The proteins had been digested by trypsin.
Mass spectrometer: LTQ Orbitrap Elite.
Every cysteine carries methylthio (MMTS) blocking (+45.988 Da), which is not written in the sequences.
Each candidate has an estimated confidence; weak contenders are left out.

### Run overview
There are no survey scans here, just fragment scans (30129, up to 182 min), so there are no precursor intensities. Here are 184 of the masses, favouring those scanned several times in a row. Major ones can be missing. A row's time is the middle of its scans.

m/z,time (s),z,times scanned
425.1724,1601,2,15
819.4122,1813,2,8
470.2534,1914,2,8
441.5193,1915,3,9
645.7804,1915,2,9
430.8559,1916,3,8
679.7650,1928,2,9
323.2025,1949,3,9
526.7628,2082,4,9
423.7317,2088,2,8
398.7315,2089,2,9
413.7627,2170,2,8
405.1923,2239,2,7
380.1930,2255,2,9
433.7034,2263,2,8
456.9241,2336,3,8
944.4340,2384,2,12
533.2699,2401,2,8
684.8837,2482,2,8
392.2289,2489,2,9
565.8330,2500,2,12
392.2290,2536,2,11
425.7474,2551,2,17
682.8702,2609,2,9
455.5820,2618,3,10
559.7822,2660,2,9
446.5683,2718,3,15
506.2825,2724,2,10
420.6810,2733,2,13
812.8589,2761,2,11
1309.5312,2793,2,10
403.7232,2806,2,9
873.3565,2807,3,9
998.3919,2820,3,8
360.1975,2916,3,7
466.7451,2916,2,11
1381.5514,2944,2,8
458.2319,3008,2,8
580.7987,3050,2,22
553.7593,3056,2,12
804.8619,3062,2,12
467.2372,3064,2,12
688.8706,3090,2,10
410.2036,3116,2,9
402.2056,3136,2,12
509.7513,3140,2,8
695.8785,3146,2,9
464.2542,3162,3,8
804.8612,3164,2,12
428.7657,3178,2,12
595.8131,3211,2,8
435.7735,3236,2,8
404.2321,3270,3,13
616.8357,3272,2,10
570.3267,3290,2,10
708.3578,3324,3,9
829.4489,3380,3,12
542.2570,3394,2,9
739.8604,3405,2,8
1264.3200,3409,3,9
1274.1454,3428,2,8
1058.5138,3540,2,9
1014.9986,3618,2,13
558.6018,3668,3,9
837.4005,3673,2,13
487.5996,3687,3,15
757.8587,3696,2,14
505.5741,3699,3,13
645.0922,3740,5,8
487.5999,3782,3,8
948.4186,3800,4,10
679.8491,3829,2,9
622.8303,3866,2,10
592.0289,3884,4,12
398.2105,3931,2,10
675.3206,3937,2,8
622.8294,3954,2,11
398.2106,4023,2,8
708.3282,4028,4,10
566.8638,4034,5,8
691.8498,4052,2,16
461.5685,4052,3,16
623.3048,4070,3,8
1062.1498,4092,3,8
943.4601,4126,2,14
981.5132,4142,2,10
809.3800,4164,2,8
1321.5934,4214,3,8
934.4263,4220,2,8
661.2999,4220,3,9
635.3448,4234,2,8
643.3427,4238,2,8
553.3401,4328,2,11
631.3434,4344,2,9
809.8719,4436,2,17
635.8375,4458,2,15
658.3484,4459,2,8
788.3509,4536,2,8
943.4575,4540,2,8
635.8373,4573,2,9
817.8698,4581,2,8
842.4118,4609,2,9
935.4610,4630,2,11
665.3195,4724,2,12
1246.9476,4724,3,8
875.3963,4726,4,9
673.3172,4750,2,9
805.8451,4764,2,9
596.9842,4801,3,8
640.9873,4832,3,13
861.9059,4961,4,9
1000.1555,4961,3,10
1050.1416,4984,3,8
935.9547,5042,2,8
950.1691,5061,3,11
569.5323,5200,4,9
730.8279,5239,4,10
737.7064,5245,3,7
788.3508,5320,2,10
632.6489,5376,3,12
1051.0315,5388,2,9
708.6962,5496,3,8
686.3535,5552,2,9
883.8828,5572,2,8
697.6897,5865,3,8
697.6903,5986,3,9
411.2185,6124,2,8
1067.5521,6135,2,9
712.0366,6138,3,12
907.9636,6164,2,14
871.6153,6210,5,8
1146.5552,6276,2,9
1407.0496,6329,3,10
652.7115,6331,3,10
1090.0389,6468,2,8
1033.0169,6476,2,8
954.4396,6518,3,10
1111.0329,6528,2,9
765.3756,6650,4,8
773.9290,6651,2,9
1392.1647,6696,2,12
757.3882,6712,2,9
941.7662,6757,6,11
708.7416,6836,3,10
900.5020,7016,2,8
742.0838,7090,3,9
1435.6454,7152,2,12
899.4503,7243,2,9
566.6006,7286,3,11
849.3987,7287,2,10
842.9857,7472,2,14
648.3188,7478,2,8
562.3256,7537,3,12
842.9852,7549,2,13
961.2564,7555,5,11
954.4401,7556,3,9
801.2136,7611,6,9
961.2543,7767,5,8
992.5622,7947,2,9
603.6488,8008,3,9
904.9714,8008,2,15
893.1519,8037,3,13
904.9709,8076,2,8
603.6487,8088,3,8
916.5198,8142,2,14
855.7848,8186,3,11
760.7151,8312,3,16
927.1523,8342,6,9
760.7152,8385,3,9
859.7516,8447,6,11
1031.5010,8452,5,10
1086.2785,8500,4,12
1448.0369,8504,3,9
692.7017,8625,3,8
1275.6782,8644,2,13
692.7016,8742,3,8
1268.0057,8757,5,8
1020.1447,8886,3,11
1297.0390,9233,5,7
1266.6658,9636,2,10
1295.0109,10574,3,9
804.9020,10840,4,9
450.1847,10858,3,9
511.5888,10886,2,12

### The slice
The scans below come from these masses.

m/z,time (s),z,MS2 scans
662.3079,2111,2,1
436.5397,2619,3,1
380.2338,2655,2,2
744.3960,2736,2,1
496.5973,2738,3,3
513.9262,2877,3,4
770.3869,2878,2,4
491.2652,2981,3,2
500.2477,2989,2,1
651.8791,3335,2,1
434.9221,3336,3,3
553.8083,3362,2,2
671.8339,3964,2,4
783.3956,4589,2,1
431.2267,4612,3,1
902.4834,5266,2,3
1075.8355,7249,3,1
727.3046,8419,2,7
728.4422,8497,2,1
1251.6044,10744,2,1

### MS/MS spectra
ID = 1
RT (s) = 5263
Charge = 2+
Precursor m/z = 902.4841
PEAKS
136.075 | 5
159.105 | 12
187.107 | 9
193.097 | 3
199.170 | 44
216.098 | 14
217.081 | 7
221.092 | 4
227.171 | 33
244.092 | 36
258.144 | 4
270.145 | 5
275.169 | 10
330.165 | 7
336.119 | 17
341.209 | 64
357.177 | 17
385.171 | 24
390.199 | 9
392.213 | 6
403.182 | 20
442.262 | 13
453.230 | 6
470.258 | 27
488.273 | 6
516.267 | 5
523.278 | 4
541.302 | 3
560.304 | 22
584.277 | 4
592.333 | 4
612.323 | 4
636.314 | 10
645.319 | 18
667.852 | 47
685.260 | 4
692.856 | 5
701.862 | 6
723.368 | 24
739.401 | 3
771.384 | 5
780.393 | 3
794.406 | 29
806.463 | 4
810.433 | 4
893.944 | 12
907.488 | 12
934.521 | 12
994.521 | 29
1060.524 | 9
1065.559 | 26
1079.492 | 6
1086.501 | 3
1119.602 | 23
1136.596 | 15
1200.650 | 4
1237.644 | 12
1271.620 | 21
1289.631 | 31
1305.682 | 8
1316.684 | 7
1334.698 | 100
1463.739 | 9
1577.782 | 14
Rank 1: IINEPTAASIAYGLDQK
Reliability: highly likely, 90%
Next best: -
Labelled peaks: imm. Y (136.075), internal YG-CO (193.097), internal NE-CO (216.098), internal YG (221.092), internal NE (244.092), y2-NH3 (258.144), internal PTA (270.145), y2 (275.169), internal INE (357.177), y3 (390.199), b4-NH3 (453.230), b4 (470.258), internal PTAASI (541.302), y5 (560.304), y13 2+ (667.852), y6 (723.368), b7 (739.401), y15-H2O 2+ (780.393), y7 (794.406), b8 (810.433), y8 (907.488), y9 (994.521), y10 (1065.559), y11 (1136.596), y12 (1237.644), y13-H2O (1316.684), y13 (1334.698), y14 (1463.739), y15 (1577.782)

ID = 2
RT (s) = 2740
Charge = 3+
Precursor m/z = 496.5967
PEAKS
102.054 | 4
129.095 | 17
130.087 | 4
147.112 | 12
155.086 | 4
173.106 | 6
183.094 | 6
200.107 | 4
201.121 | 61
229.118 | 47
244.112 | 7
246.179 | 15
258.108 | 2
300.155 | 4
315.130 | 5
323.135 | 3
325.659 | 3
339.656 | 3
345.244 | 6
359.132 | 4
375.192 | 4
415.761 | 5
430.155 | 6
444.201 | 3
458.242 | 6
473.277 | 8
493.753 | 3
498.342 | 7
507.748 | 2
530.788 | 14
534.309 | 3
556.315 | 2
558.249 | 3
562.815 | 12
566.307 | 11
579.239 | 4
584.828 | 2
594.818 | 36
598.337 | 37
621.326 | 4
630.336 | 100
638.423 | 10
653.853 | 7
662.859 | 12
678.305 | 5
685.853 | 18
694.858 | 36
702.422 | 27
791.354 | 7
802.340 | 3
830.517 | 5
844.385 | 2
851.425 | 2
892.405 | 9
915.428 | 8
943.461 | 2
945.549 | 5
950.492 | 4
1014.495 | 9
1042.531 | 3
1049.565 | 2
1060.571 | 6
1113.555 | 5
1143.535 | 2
Rank 1: VEAGADDKPM(+15.99)IVVK
Reliability: almost certain, 99%
Next best: -
Labelled peaks: imm. E (102.054), y1-NH3 (130.087), y1 (147.112), a2 (201.121), b2 (229.118), y2 (246.179), internal EAG (258.108), b3 (300.155), internal AGAD (315.130), y7 2+ (415.761), y8 2+ (473.277), y9 2+ (530.788), y10-CH4SO 2+ (534.309), internal PM(+15.99)IVV (556.315), y11-CH4SO 2+ (562.815), y10 2+ (566.307), y11 2+ (594.818), y12-CH4SO 2+ (598.337), y12-H2O 2+ (621.326), y12 2+ (630.336), y6-CH4SO (638.423), y13-CH4SO 2+ (662.859), y13-H2O 2+ (685.853), y13 2+ (694.858), y6 (702.422), y7 (830.517), y8 (945.549), y9 (1060.571), b11 (1143.535)

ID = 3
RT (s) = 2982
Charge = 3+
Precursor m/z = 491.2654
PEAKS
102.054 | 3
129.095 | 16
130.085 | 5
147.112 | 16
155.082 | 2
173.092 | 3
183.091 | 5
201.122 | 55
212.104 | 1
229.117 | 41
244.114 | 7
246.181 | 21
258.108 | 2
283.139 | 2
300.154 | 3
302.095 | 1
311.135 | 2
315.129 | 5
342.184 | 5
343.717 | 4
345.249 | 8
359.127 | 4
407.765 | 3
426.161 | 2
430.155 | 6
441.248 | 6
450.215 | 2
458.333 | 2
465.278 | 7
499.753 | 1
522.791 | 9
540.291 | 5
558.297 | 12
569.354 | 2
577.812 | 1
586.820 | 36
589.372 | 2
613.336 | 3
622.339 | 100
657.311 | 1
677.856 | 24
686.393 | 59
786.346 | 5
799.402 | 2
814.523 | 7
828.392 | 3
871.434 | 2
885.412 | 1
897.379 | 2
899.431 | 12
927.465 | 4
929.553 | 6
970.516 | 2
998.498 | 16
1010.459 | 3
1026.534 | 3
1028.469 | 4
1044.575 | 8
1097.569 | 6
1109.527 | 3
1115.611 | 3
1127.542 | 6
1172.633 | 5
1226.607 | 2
Relative to scan 2, the neutral mass is about 15.99 Da lighter. Recurring here: that scan's b2, b3, y1 and y2. Shifted by that mass, divided by the ion's charge: scan 2's b11 to 1127.542, y7 to 814.523, y7 2+ to 407.765, y8 to 929.553, y8 2+ to 465.278.
Rank 1: VEAGADDKPMIVVK
Reliability: almost certain, 99%
Next best: -
Labelled peaks: imm. E (102.054), y1-NH3 (130.085), y1 (147.112), a2 (201.122), b2 (229.117), y2 (246.181), internal EAG (258.108), b3 (300.154), internal ADD (302.095), internal AGAD (315.129), internal PMI (342.184), y6 2+ (343.717), y3 (345.249), y7 2+ (407.765), y4 (458.333), y8 2+ (465.278), y9 2+ (522.791), y11-H2O 2+ (577.812), y11 2+ (586.820), y5 (589.372), y12-H2O 2+ (613.336), y12 2+ (622.339), y13-H2O 2+ (677.856), y7 (814.523), y8 (929.553), y9 (1044.575), b11-H2O (1109.527), y10 (1115.611), b11 (1127.542), y11 (1172.633), b12 (1226.607)

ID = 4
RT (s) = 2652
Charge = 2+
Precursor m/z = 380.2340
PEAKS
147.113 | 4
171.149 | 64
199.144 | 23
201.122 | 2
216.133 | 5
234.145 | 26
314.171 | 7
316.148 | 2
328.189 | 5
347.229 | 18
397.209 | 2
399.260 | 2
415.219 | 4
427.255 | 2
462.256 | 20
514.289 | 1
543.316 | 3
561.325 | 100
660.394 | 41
Rank 1: VVVDISK
Reliability: almost certain, 99%
Next best: -
Labelled peaks: y1 (147.113), a2 (171.149), b2 (199.144), internal IS (201.122), y2-H2O (216.133), y2 (234.145), internal VVD (314.171), internal DIS (316.148), internal VDI (328.189), y3 (347.229), internal VDIS (415.219), internal VVDI (427.255), y4 (462.256), y5-H2O (543.316), y5 (561.325), y6 (660.394)

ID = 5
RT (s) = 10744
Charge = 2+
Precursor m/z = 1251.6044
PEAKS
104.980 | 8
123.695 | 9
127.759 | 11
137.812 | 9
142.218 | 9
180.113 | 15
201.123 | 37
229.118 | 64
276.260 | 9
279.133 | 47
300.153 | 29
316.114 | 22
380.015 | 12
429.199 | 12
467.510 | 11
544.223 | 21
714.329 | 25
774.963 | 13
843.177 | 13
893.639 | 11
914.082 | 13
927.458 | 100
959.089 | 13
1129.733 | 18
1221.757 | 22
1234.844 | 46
Rank 1: no confident match

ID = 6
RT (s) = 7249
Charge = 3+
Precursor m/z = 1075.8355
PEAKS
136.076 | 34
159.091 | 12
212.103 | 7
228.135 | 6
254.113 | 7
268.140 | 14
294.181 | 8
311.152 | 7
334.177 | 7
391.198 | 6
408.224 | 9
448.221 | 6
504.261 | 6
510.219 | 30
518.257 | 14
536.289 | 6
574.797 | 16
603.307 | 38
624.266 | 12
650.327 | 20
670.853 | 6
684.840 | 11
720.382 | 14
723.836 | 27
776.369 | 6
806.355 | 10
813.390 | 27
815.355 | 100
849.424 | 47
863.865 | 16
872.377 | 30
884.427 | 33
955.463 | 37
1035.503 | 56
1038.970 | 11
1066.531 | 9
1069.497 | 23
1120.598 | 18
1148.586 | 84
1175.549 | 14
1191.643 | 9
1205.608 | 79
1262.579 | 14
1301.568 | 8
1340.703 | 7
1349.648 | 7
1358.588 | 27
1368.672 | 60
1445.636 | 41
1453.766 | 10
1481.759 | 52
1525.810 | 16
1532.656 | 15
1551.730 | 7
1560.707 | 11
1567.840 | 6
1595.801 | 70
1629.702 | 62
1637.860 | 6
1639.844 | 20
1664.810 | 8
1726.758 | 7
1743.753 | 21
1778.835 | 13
Rank 1: no peptide assigned

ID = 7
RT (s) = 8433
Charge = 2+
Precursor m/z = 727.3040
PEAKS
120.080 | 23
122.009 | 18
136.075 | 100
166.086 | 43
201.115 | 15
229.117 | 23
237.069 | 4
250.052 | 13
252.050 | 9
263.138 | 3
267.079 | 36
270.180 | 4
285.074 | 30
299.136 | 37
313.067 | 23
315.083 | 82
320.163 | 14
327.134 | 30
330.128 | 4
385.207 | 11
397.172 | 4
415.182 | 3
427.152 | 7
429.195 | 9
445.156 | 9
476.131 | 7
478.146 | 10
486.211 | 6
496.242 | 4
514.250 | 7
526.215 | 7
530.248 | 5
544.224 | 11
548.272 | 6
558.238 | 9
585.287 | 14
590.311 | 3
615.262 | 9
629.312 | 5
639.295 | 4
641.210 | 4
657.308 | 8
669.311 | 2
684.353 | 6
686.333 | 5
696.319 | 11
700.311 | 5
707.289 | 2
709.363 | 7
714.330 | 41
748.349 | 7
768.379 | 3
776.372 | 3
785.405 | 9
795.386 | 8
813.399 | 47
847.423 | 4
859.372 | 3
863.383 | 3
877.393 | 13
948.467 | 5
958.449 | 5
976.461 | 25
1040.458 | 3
Rank 1: VEAEDLGVYYCF
Reliability: almost certain, 99%
Next best: -
Labelled peaks: imm. F (120.080), imm. Y (136.075), y1 (166.086), b2 (229.117), internal VY (263.138), internal LGV (270.180), internal YC-CO (285.074), internal YC (313.067), y2 (315.083), internal GVY (320.163), internal YY (327.134), internal EAE (330.128), internal DLGV (385.207), internal EDLG (415.182), b4 (429.195), internal EAED (445.156), internal YYC (476.131), y3 (478.146), b5-H2O (526.215), b5 (544.224), a6 (629.312), b6-H2O (639.295), y4 (641.210), b6 (657.308), a7 (686.333), b7-H2O (696.319), b7 (714.330), a8 (785.405), b8-H2O (795.386), b8 (813.399), a9 (948.467), b9-H2O (958.449), b9 (976.461)

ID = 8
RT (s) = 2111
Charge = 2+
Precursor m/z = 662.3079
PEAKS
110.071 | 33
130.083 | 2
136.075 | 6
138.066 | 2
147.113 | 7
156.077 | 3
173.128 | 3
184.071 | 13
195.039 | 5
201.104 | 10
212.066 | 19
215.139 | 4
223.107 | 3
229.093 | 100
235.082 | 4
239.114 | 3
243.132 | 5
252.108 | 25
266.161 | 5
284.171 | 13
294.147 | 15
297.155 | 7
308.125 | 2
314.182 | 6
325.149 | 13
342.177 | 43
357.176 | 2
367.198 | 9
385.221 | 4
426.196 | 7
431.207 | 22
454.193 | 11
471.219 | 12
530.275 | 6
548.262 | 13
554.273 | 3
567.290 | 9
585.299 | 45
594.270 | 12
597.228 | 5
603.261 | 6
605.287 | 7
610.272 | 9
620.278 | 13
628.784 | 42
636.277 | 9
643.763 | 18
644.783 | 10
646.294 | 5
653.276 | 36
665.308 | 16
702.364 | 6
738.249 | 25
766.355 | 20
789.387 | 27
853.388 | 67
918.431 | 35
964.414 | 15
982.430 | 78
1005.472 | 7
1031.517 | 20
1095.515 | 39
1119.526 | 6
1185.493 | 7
Rank 1: NNLESTAYHM(+15.99)K
Reliability: highly likely, 90%
Next best: -
Labelled peaks: imm. H (110.071), imm. Y (136.075), y1 (147.113), b2-NH3 (212.066), internal LE-CO (215.139), b2 (229.093), internal LE (243.132), y2 (294.147), a3 (314.182), b3-NH3 (325.149), b3 (342.177), internal NLE (357.176), y3 (431.207), b4-NH3 (454.193), b4 (471.219), y4-CH4SO (530.275), y9 2+ (548.262), y4 (594.270), y10 2+ (605.287), y5 (665.308), y6 (766.355), y7-CH4SO (789.387), y7 (853.388), y8-CH4SO (918.431), y8-H2O (964.414), y8 (982.430), y9-CH4SO (1031.517), y9 (1095.515)

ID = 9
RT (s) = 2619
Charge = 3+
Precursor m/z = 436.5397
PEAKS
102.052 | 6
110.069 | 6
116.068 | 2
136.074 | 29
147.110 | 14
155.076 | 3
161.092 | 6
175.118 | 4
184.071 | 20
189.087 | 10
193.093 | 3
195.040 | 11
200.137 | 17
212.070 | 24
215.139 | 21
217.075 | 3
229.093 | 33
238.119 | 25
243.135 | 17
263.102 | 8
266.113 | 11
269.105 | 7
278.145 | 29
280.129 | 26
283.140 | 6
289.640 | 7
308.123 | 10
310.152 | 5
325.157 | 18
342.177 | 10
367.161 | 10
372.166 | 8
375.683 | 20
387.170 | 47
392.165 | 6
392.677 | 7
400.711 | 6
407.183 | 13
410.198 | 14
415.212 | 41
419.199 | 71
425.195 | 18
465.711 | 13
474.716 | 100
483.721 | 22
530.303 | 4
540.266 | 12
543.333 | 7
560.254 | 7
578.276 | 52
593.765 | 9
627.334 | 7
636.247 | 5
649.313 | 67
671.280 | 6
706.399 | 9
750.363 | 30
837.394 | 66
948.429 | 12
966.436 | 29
Relative to scan 8, the neutral mass is about 16.00 Da lighter. The peaks in common include scan 8's b2 and b3. Moved by the same mass: that scan's y3 to 415.212, y4 to 578.276, y5 to 649.313, y6 to 750.363, y7 to 837.394.
Rank 1: NNLESTAYHMK
Reliability: almost certain, 99%
Next best: -
Labelled peaks: imm. Y (136.074), internal ST-CO (161.092), internal ST (189.087), internal LE-CO (215.139), b2 (229.093), internal LE (243.135), internal HM (269.105), y4 2+ (289.640), y5 2+ (325.157), b3 (342.177), internal AYH (372.166), y6 2+ (375.683), y7-H2O 2+ (410.198), y3 (415.212), y7 2+ (419.199), y8-H2O 2+ (474.716), y8 2+ (483.721), y9 2+ (540.266), y4 (578.276), y5 (649.313), y6 (750.363), y7 (837.394), y8-H2O (948.429), y8 (966.436)

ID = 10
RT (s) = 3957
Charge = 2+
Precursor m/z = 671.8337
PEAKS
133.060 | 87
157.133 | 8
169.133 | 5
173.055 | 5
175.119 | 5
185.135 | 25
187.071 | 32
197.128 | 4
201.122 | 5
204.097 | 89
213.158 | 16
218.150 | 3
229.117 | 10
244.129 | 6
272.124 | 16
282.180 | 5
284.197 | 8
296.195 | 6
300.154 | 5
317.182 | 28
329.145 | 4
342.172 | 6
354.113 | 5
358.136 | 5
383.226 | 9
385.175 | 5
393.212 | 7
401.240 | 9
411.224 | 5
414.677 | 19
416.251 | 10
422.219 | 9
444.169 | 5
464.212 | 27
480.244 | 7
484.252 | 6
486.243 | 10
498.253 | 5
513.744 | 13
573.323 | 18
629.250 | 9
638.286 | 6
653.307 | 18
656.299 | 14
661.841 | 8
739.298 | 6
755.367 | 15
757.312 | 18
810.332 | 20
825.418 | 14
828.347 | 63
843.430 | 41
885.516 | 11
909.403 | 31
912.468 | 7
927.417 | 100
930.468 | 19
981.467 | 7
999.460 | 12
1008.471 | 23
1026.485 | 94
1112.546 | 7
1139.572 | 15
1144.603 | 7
Rank 1: DGVGDGQQAVVLAN
Reliability: almost certain, 99%
Next best: -
Labelled peaks: y1 (133.060), b2 (173.055), y2-NH3 (187.071), y2 (204.097), internal VL (213.158), a3 (244.129), b3 (272.124), internal VLA (284.197), y3-NH3 (300.154), y3 (317.182), b4 (329.145), internal GDGQ (358.136), y4 (416.251), b5 (444.169), b7 (629.250), b8-H2O (739.298), b8 (757.312), b9-H2O (810.332), b9 (828.347), b10-H2O (909.403), b10 (927.417), b11-H2O (1008.471), b11 (1026.485), b12 (1139.572)

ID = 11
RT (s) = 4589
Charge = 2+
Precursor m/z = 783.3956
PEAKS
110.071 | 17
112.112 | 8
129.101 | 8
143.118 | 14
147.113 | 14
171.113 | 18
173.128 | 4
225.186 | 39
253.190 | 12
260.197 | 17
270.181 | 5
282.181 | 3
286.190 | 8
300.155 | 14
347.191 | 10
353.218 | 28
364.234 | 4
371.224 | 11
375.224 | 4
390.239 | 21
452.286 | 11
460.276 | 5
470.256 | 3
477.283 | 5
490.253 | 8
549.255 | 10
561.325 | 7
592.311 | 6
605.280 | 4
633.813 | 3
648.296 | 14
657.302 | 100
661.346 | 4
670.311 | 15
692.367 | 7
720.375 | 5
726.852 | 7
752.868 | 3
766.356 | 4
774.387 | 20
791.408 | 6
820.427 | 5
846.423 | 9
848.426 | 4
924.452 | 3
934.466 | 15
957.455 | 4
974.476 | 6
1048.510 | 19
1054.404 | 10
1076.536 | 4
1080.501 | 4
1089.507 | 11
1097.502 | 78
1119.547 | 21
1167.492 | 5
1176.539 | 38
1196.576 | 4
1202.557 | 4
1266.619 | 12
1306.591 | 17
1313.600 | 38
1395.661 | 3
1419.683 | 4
Rank 1: none found

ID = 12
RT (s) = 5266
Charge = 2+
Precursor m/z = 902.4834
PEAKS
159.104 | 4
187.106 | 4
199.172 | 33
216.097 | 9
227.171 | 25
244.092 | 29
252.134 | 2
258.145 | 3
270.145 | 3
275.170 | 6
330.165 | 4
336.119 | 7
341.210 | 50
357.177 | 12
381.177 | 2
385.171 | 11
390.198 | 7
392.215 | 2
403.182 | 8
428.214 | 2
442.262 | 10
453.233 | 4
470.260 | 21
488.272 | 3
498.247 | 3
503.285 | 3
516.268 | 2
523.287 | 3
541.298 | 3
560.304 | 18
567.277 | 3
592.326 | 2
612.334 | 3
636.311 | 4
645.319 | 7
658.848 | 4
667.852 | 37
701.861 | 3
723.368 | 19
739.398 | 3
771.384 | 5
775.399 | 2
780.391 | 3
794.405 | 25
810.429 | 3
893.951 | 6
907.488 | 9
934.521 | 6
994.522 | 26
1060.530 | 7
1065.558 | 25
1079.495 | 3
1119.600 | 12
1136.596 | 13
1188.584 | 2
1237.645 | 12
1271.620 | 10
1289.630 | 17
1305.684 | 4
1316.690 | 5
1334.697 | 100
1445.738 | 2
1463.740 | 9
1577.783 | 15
The same precursor as scan 1 and at about the same time. Recurring here: scan 1's y9, y10, y11, y12, y13, y13 2+, y14 and y15.
Rank 1: IINEPTAASIAYGLDQK
Reliability: highly likely, 90%
Next best: -
Labelled peaks: internal NE-CO (216.097), internal NE (244.092), internal PTA-H2O (252.134), y2-NH3 (258.145), internal PTA (270.145), y2 (275.170), internal INE (357.177), y3 (390.198), internal PTAAS (428.214), b4-NH3 (453.233), b4 (470.260), y4 (503.285), internal PTAASI (541.298), y5 (560.304), y13-H2O 2+ (658.848), y13 2+ (667.852), y6 (723.368), b7 (739.398), y15-H2O 2+ (780.391), y7 (794.405), b8 (810.429), y8 (907.488), y9 (994.522), y10 (1065.558), y11 (1136.596), y12 (1237.645), y13-H2O (1316.690), y13 (1334.697), y14-H2O (1445.738), y14 (1463.740), y15 (1577.783)

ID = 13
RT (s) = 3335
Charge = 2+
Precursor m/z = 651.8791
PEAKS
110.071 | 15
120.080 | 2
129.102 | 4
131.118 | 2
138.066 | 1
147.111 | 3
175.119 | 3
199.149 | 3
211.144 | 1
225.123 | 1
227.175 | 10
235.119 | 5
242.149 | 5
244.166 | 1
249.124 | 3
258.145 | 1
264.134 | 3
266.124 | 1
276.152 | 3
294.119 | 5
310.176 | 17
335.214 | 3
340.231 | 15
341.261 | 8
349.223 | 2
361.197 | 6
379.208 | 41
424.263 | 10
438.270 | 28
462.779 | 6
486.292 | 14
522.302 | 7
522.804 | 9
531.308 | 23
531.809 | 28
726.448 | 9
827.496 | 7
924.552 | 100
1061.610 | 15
Rank 1: LQHPTPVLLER
Reliability: almost certain, 99%
Next best: -
Labelled peaks: imm. H (110.071), y1 (175.119), b2-NH3 (225.123), internal LL (227.175), internal HP (235.119), b2 (242.149), internal QH (266.124), b3-H2O (361.197), b3 (379.208), y8 2+ (462.779), y9-H2O 2+ (522.302), y9-H2O 2+ 13C (522.804), y9 2+ (531.308), y9 2+ 13C (531.809), y6 (726.448), y7 (827.496), y8 (924.552), y9 (1061.610)

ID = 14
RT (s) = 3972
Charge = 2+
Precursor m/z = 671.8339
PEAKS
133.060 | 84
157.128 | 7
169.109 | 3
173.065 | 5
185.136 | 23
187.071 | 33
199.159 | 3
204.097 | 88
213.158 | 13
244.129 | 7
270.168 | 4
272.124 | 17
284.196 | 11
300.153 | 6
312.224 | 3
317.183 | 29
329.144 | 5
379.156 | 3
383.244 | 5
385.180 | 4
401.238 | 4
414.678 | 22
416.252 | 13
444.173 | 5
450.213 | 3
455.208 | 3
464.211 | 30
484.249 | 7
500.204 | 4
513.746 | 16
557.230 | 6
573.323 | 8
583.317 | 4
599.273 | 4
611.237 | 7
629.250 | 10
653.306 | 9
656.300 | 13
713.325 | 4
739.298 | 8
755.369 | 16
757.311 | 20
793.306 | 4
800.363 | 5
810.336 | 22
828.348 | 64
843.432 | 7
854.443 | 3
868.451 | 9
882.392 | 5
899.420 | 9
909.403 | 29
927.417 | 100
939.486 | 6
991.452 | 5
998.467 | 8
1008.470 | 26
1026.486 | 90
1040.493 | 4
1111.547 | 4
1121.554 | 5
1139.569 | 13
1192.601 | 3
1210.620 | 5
Same precursor as scan 10 and at about the same time. Shared peaks include that scan's b9, b10, b11, b12, y1, y2, y3 and y4.
Rank 1: DGVGDGQQAVVLAN
Reliability: almost certain, 99%
Next best: -
Labelled peaks: y1 (133.060), y2-NH3 (187.071), y2 (204.097), internal VL (213.158), a3 (244.129), b3 (272.124), internal VLA (284.196), y3-NH3 (300.153), y3 (317.183), b4 (329.144), internal GQQA (385.180), y4 (416.252), b5 (444.173), b7-H2O (611.237), b7 (629.250), b8-H2O (739.298), b8 (757.311), b9-H2O (810.336), b9 (828.348), a10 (899.420), b10-H2O (909.403), b10 (927.417), b11-H2O (1008.470), b11 (1026.486), b12-H2O (1121.554), b12 (1139.569), b13-H2O (1192.601), b13 (1210.620)

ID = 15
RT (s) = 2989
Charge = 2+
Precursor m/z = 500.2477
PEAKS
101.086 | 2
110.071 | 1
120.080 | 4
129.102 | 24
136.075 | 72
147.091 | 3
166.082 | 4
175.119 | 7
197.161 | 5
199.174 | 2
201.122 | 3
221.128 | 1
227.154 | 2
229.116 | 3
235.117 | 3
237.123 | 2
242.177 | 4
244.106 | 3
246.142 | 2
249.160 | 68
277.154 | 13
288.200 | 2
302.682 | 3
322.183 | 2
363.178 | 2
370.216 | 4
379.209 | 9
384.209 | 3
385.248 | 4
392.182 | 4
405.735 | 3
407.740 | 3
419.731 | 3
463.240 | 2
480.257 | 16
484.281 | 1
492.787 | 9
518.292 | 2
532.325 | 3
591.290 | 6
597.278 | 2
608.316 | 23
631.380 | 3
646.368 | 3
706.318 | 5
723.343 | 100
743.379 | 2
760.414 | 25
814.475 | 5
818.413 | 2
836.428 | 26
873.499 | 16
Rank 1: YLDQTGFR
Reliability: almost certain, 99%
Next best: -
Labelled peaks: imm. F (120.080), imm. Y (136.075), y1 (175.119), internal LD-CO (201.122), internal LD (229.116), a2 (249.160), b2 (277.154), y3 (379.209), b3 (392.182), y4 (480.257), y5-NH3 (591.290), y5 (608.316), y6-NH3 (706.318), y6 (723.343), y7-H2O (818.413), y7 (836.428)

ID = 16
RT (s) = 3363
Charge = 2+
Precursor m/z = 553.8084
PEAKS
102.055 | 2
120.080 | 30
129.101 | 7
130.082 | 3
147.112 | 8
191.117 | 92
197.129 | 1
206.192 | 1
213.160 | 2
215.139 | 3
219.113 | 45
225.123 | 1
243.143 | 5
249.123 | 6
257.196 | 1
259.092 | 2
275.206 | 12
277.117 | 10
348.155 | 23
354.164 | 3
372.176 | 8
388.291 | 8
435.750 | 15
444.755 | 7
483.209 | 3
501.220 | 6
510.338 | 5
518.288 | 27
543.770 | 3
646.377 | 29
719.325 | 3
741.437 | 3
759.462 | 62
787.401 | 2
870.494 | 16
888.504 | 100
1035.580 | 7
Rank 1: AFEIEELKK
Reliability: about even, 50%
Next best: AFELEELKK (about even, 50%)
Labelled peaks under the best match: imm. E (102.055), imm. F (120.080), y1-H2O (129.101), y1 (147.112), a2 (191.117), b2 (219.113), internal FE-CO (249.123), y2-H2O (257.196), internal EE (259.092), y2 (275.206), internal FE (277.117), b3 (348.155), internal EIE-H2O (354.164), internal EIE (372.176), y3 (388.291), y7-H2O 2+ (435.750), y7 2+ (444.755), internal EIEE (501.220), y8 2+ (518.288), y5 (646.377), b6 (719.325), y6 (759.462), y7-H2O (870.494), y7 (888.504), y8 (1035.580)

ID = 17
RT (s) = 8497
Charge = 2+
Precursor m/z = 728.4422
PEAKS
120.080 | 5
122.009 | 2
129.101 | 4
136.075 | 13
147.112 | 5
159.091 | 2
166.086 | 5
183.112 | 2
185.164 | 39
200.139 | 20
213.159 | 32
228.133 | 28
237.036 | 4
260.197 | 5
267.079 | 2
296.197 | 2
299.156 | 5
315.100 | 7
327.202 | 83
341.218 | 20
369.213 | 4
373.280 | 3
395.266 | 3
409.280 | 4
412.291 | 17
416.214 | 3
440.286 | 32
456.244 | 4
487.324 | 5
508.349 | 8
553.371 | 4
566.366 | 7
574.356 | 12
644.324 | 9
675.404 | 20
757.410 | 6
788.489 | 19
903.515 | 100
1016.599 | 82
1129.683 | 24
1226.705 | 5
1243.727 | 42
Rank 1: VLNLIDLTSNLIK
Reliability: almost certain, 99%
Next best: -
Labelled peaks: y1-H2O (129.101), y1 (147.112), a2 (185.164), internal LN-CO (200.139), b2 (213.159), internal LN (228.133), y2 (260.197), b3 (327.202), internal LNL (341.218), y3 (373.280), a4 (412.291), internal LTSN (416.214), b4 (440.286), internal NLID (456.244), y4 (487.324), b5 (553.371), y5 (574.356), y6 (675.404), y7 (788.489), y8 (903.515), y9 (1016.599), y10 (1129.683), y11-NH3 (1226.705), y11 (1243.727)

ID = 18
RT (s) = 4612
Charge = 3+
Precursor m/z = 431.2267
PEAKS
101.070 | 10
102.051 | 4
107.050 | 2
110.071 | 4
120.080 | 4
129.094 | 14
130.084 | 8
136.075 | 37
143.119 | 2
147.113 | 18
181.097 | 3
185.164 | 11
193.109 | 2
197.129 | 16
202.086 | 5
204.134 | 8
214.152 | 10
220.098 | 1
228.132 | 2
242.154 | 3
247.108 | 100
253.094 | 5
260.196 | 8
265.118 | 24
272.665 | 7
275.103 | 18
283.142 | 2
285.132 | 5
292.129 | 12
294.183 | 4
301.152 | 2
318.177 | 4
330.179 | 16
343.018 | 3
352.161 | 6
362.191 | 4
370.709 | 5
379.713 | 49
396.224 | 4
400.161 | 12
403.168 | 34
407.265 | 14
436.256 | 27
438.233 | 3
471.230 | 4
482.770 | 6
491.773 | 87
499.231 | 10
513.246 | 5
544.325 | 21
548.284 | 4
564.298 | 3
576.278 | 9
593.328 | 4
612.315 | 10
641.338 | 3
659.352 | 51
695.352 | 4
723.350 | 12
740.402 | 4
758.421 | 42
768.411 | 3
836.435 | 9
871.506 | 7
Rank 1: EYQIVDHFLK
Reliability: almost certain, 99%
Next best: -
Labelled peaks: imm. Q (101.070), imm. H (110.071), imm. F (120.080), y1-NH3 (130.084), imm. Y (136.075), y1 (147.113), y3 2+ (204.134), internal DH (253.094), y2 (260.196), a2 (265.118), y4 2+ (272.665), b2-H2O (275.103), internal HF (285.132), internal YQ (292.129), y5 2+ (330.179), internal VDH (352.161), y6-H2O 2+ (370.709), y6 2+ (379.713), internal DHF (400.161), y3 (407.265), y7 2+ (436.256), y8-NH3 2+ (491.773), internal VDHF (499.231), internal DHFL (513.246), y4 (544.325), y5-H2O (641.338), y5 (659.352), y6-H2O (740.402), y6 (758.421), y7 (871.506)

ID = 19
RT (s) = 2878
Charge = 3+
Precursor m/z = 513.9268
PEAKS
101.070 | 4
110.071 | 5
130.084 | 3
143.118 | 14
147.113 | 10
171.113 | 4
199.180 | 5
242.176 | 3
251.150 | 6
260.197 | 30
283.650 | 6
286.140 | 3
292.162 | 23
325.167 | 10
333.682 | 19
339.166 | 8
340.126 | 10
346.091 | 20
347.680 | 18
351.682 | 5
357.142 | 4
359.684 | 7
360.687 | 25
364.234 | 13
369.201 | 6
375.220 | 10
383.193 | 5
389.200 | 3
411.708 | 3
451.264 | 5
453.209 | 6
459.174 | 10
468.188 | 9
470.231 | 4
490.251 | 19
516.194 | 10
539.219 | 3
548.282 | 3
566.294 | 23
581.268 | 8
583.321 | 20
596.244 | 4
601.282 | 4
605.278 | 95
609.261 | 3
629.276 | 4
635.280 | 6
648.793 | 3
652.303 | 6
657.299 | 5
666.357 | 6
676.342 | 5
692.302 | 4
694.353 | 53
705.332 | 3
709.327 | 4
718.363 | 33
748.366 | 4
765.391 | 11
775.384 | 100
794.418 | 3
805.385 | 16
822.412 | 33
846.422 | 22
Rank 1: IIHSDQAGLDDDIK
Reliability: almost certain, 99%
Next best: -
Labelled peaks: imm. Q (101.070), imm. H (110.071), y1-NH3 (130.084), internal GL-CO (143.118), y1 (147.113), internal GL (171.113), a2 (199.180), internal IH (251.150), y2 (260.197), b5 2+ (283.650), internal GLD (286.140), b6-NH3 2+ (339.166), internal HSD (340.126), b6 2+ (347.680), y6 2+ (359.684), b3 (364.234), y3 (375.220), b8 2+ (411.708), b4 (451.264), internal IHSD (453.209), internal LDDD (459.174), y4 (490.251), b5-H2O (548.282), b5 (566.294), y5 (605.278), y12-NH3 2+ (648.793), y12 2+ (657.299), a6 (666.357), b6-H2O (676.342), b6 (694.353), y13-NH3 2+ (705.332), y6 (718.363), b7-NH3 (748.366), b7 (765.391), y7 (775.384), a8 (794.418), b8-NH3 (805.385), b8 (822.412), y8 (846.422)

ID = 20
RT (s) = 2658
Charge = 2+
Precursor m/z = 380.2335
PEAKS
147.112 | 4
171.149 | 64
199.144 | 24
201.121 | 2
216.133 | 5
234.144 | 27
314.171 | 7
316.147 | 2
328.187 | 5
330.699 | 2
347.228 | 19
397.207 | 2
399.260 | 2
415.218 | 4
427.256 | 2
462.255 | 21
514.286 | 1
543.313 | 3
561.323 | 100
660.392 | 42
Rank 1: VVIDSVK
Reliability: about even, 50%
Next best: VVTVDVK (less likely, 35%)
Labelled peaks under the best match: y1 (147.112), a2 (171.149), b2 (199.144), internal IDS (316.147), internal VID (328.187), y6 2+ (330.699), a4 (399.260), internal VIDS (415.218), b4 (427.256), b5 (514.286), y5-H2O (543.313), y5 (561.323), y6 (660.392)

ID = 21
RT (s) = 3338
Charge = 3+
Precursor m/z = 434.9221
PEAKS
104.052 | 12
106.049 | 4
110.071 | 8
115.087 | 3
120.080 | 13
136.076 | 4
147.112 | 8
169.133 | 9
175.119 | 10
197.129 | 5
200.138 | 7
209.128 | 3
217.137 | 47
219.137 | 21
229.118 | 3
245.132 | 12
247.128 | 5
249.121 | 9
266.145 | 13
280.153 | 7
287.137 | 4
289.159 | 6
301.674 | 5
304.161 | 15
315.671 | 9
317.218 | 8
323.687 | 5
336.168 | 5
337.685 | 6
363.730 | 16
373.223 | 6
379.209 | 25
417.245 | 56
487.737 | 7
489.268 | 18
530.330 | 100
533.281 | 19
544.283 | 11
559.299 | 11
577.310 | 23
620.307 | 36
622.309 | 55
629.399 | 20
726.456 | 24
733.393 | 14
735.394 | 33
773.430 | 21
Same neutral mass as scan 13, at another charge and at about the same time. Recurring here: that scan's b3, y1 and y6.
Rank 1: LQHPTPVLLER
Reliability: almost certain, 99%
Next best: -
Labelled peaks: imm. H (110.071), internal PV-CO (169.133), y1 (175.119), internal PV (197.129), y3 2+ (209.128), b5-H2O 2+ (280.153), y2-NH3 (287.137), b5 2+ (289.159), y2 (304.161), internal HPT (336.168), b6 2+ (337.685), y6 2+ (363.730), b3 (379.209), y3 (417.245), y4 (530.330), b5-H2O (559.299), b5 (577.310), y5 (629.399), y6 (726.456), b7 (773.430)

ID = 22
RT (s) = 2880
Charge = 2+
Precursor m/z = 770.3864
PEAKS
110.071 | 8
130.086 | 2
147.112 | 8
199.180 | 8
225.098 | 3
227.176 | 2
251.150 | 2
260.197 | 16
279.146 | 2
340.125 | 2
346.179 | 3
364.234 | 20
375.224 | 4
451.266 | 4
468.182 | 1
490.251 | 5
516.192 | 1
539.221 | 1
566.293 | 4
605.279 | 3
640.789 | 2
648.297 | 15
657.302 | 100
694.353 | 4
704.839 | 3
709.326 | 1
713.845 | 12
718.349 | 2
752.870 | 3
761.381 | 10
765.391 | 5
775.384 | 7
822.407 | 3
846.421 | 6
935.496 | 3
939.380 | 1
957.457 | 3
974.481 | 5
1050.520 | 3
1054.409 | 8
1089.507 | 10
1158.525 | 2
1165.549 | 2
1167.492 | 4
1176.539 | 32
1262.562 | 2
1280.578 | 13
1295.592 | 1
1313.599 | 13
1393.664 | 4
The same neutral mass as scan 19, in a different charge state and at about the same time. The peaks in common include scan 19's y1, y2, y3, y4, y5, y7, y8 and y12 2+.
Rank 1: IIHSDQAGLDDDIK
Reliability: almost certain, 99%
Next best: -
Labelled peaks: imm. H (110.071), y1-NH3 (130.086), y1 (147.112), a2 (199.180), internal HS (225.098), b2 (227.176), internal IH (251.150), y2 (260.197), internal HSD (340.125), b3 (364.234), y3 (375.224), b4 (451.266), internal HSDQ (468.182), y4 (490.251), b5 (566.293), y5 (605.279), b12 2+ (640.789), y12-H2O 2+ (648.297), y12 2+ (657.302), b6 (694.353), y13-H2O 2+ (704.839), y13 2+ (713.845), precursor-H2O 2+ (761.381), b7 (765.391), y7 (775.384), b8 (822.407), y8 (846.421), b9 (935.496), y9-NH3 (957.457), y9 (974.481), b10 (1050.520), y10 (1089.507), y11-H2O (1158.525), b11 (1165.549), y11 (1176.539), b12-H2O (1262.562), b12 (1280.578), y12-H2O (1295.592), y12 (1313.599), b13 (1393.664)

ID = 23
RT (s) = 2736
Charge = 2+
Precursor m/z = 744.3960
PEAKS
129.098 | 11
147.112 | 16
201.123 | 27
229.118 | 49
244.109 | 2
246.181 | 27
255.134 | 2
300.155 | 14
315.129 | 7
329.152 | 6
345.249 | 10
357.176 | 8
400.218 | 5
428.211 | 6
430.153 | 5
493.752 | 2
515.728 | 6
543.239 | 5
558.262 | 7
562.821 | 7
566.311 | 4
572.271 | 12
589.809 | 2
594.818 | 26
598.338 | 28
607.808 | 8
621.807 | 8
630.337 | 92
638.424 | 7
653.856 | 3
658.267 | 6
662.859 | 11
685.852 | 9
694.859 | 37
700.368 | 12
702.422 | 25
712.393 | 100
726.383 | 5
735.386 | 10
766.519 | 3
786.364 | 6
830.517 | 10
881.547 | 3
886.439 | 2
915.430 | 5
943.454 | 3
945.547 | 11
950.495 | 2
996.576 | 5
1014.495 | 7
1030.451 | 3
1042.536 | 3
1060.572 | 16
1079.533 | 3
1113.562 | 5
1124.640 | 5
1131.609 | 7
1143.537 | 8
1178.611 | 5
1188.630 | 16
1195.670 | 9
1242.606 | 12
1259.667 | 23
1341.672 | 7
The same neutral mass as scan 2, in a different charge state and at about the same time. Shared peaks include that scan's y6, y7, y8, y9, y10 2+, y11 2+, y12 2+ and y13 2+.
Rank 1: VEAGADDKPM(+15.99)IVVK
Reliability: almost certain, 99%
Next best: -
Labelled peaks: y1 (147.112), a2 (201.123), b2 (229.118), y2 (246.181), b3 (300.155), internal AGAD (315.129), y3 (345.249), b4 (357.176), a5 (400.218), b5 (428.211), b10 2+ (515.728), b6 (543.239), y11-CH4SO 2+ (562.821), y10 2+ (566.311), b11 2+ (572.271), y11 2+ (594.818), y12-CH4SO 2+ (598.338), b12 2+ (621.807), y12 2+ (630.337), y6-CH4SO (638.424), b7 (658.267), y13-CH4SO 2+ (662.859), y13-H2O 2+ (685.852), y13 2+ (694.859), y6 (702.422), precursor-CH4SO 2+ (712.393), precursor-H2O 2+ (735.386), y7-CH4SO (766.519), b8 (786.364), y7 (830.517), y8-CH4SO (881.547), y8 (945.547), y9-CH4SO (996.576), b10 (1030.451), y9 (1060.572), b11-CH4SO (1079.533), y10 (1131.609), b11 (1143.537), b12-CH4SO (1178.611), y11 (1188.630), y12-CH4SO (1195.670), b12 (1242.606), y12 (1259.667), b13 (1341.672)

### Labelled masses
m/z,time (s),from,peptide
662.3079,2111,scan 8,NNLESTAYHM(+15.99)K
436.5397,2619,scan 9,NNLESTAYHMK
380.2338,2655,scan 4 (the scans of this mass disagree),VVVDISK
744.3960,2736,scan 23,VEAGADDKPM(+15.99)IVVK
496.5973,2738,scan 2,VEAGADDKPM(+15.99)IVVK
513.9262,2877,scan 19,IIHSDQAGLDDDIK
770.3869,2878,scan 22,IIHSDQAGLDDDIK
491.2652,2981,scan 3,VEAGADDKPMIVVK
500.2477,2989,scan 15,YLDQTGFR
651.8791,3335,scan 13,LQHPTPVLLER
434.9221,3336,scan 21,LQHPTPVLLER
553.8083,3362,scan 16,AFEIEELKK (I or L uncertain)
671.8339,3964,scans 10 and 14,DGVGDGQQAVVLAN
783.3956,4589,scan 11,not assigned
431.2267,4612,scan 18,EYQIVDHFLK
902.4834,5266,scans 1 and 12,IINEPTAASIAYGLDQK
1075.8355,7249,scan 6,not assigned
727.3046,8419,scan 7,VEAEDLGVYYCF
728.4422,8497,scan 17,VLNLIDLTSNLIK
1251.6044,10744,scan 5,not assigned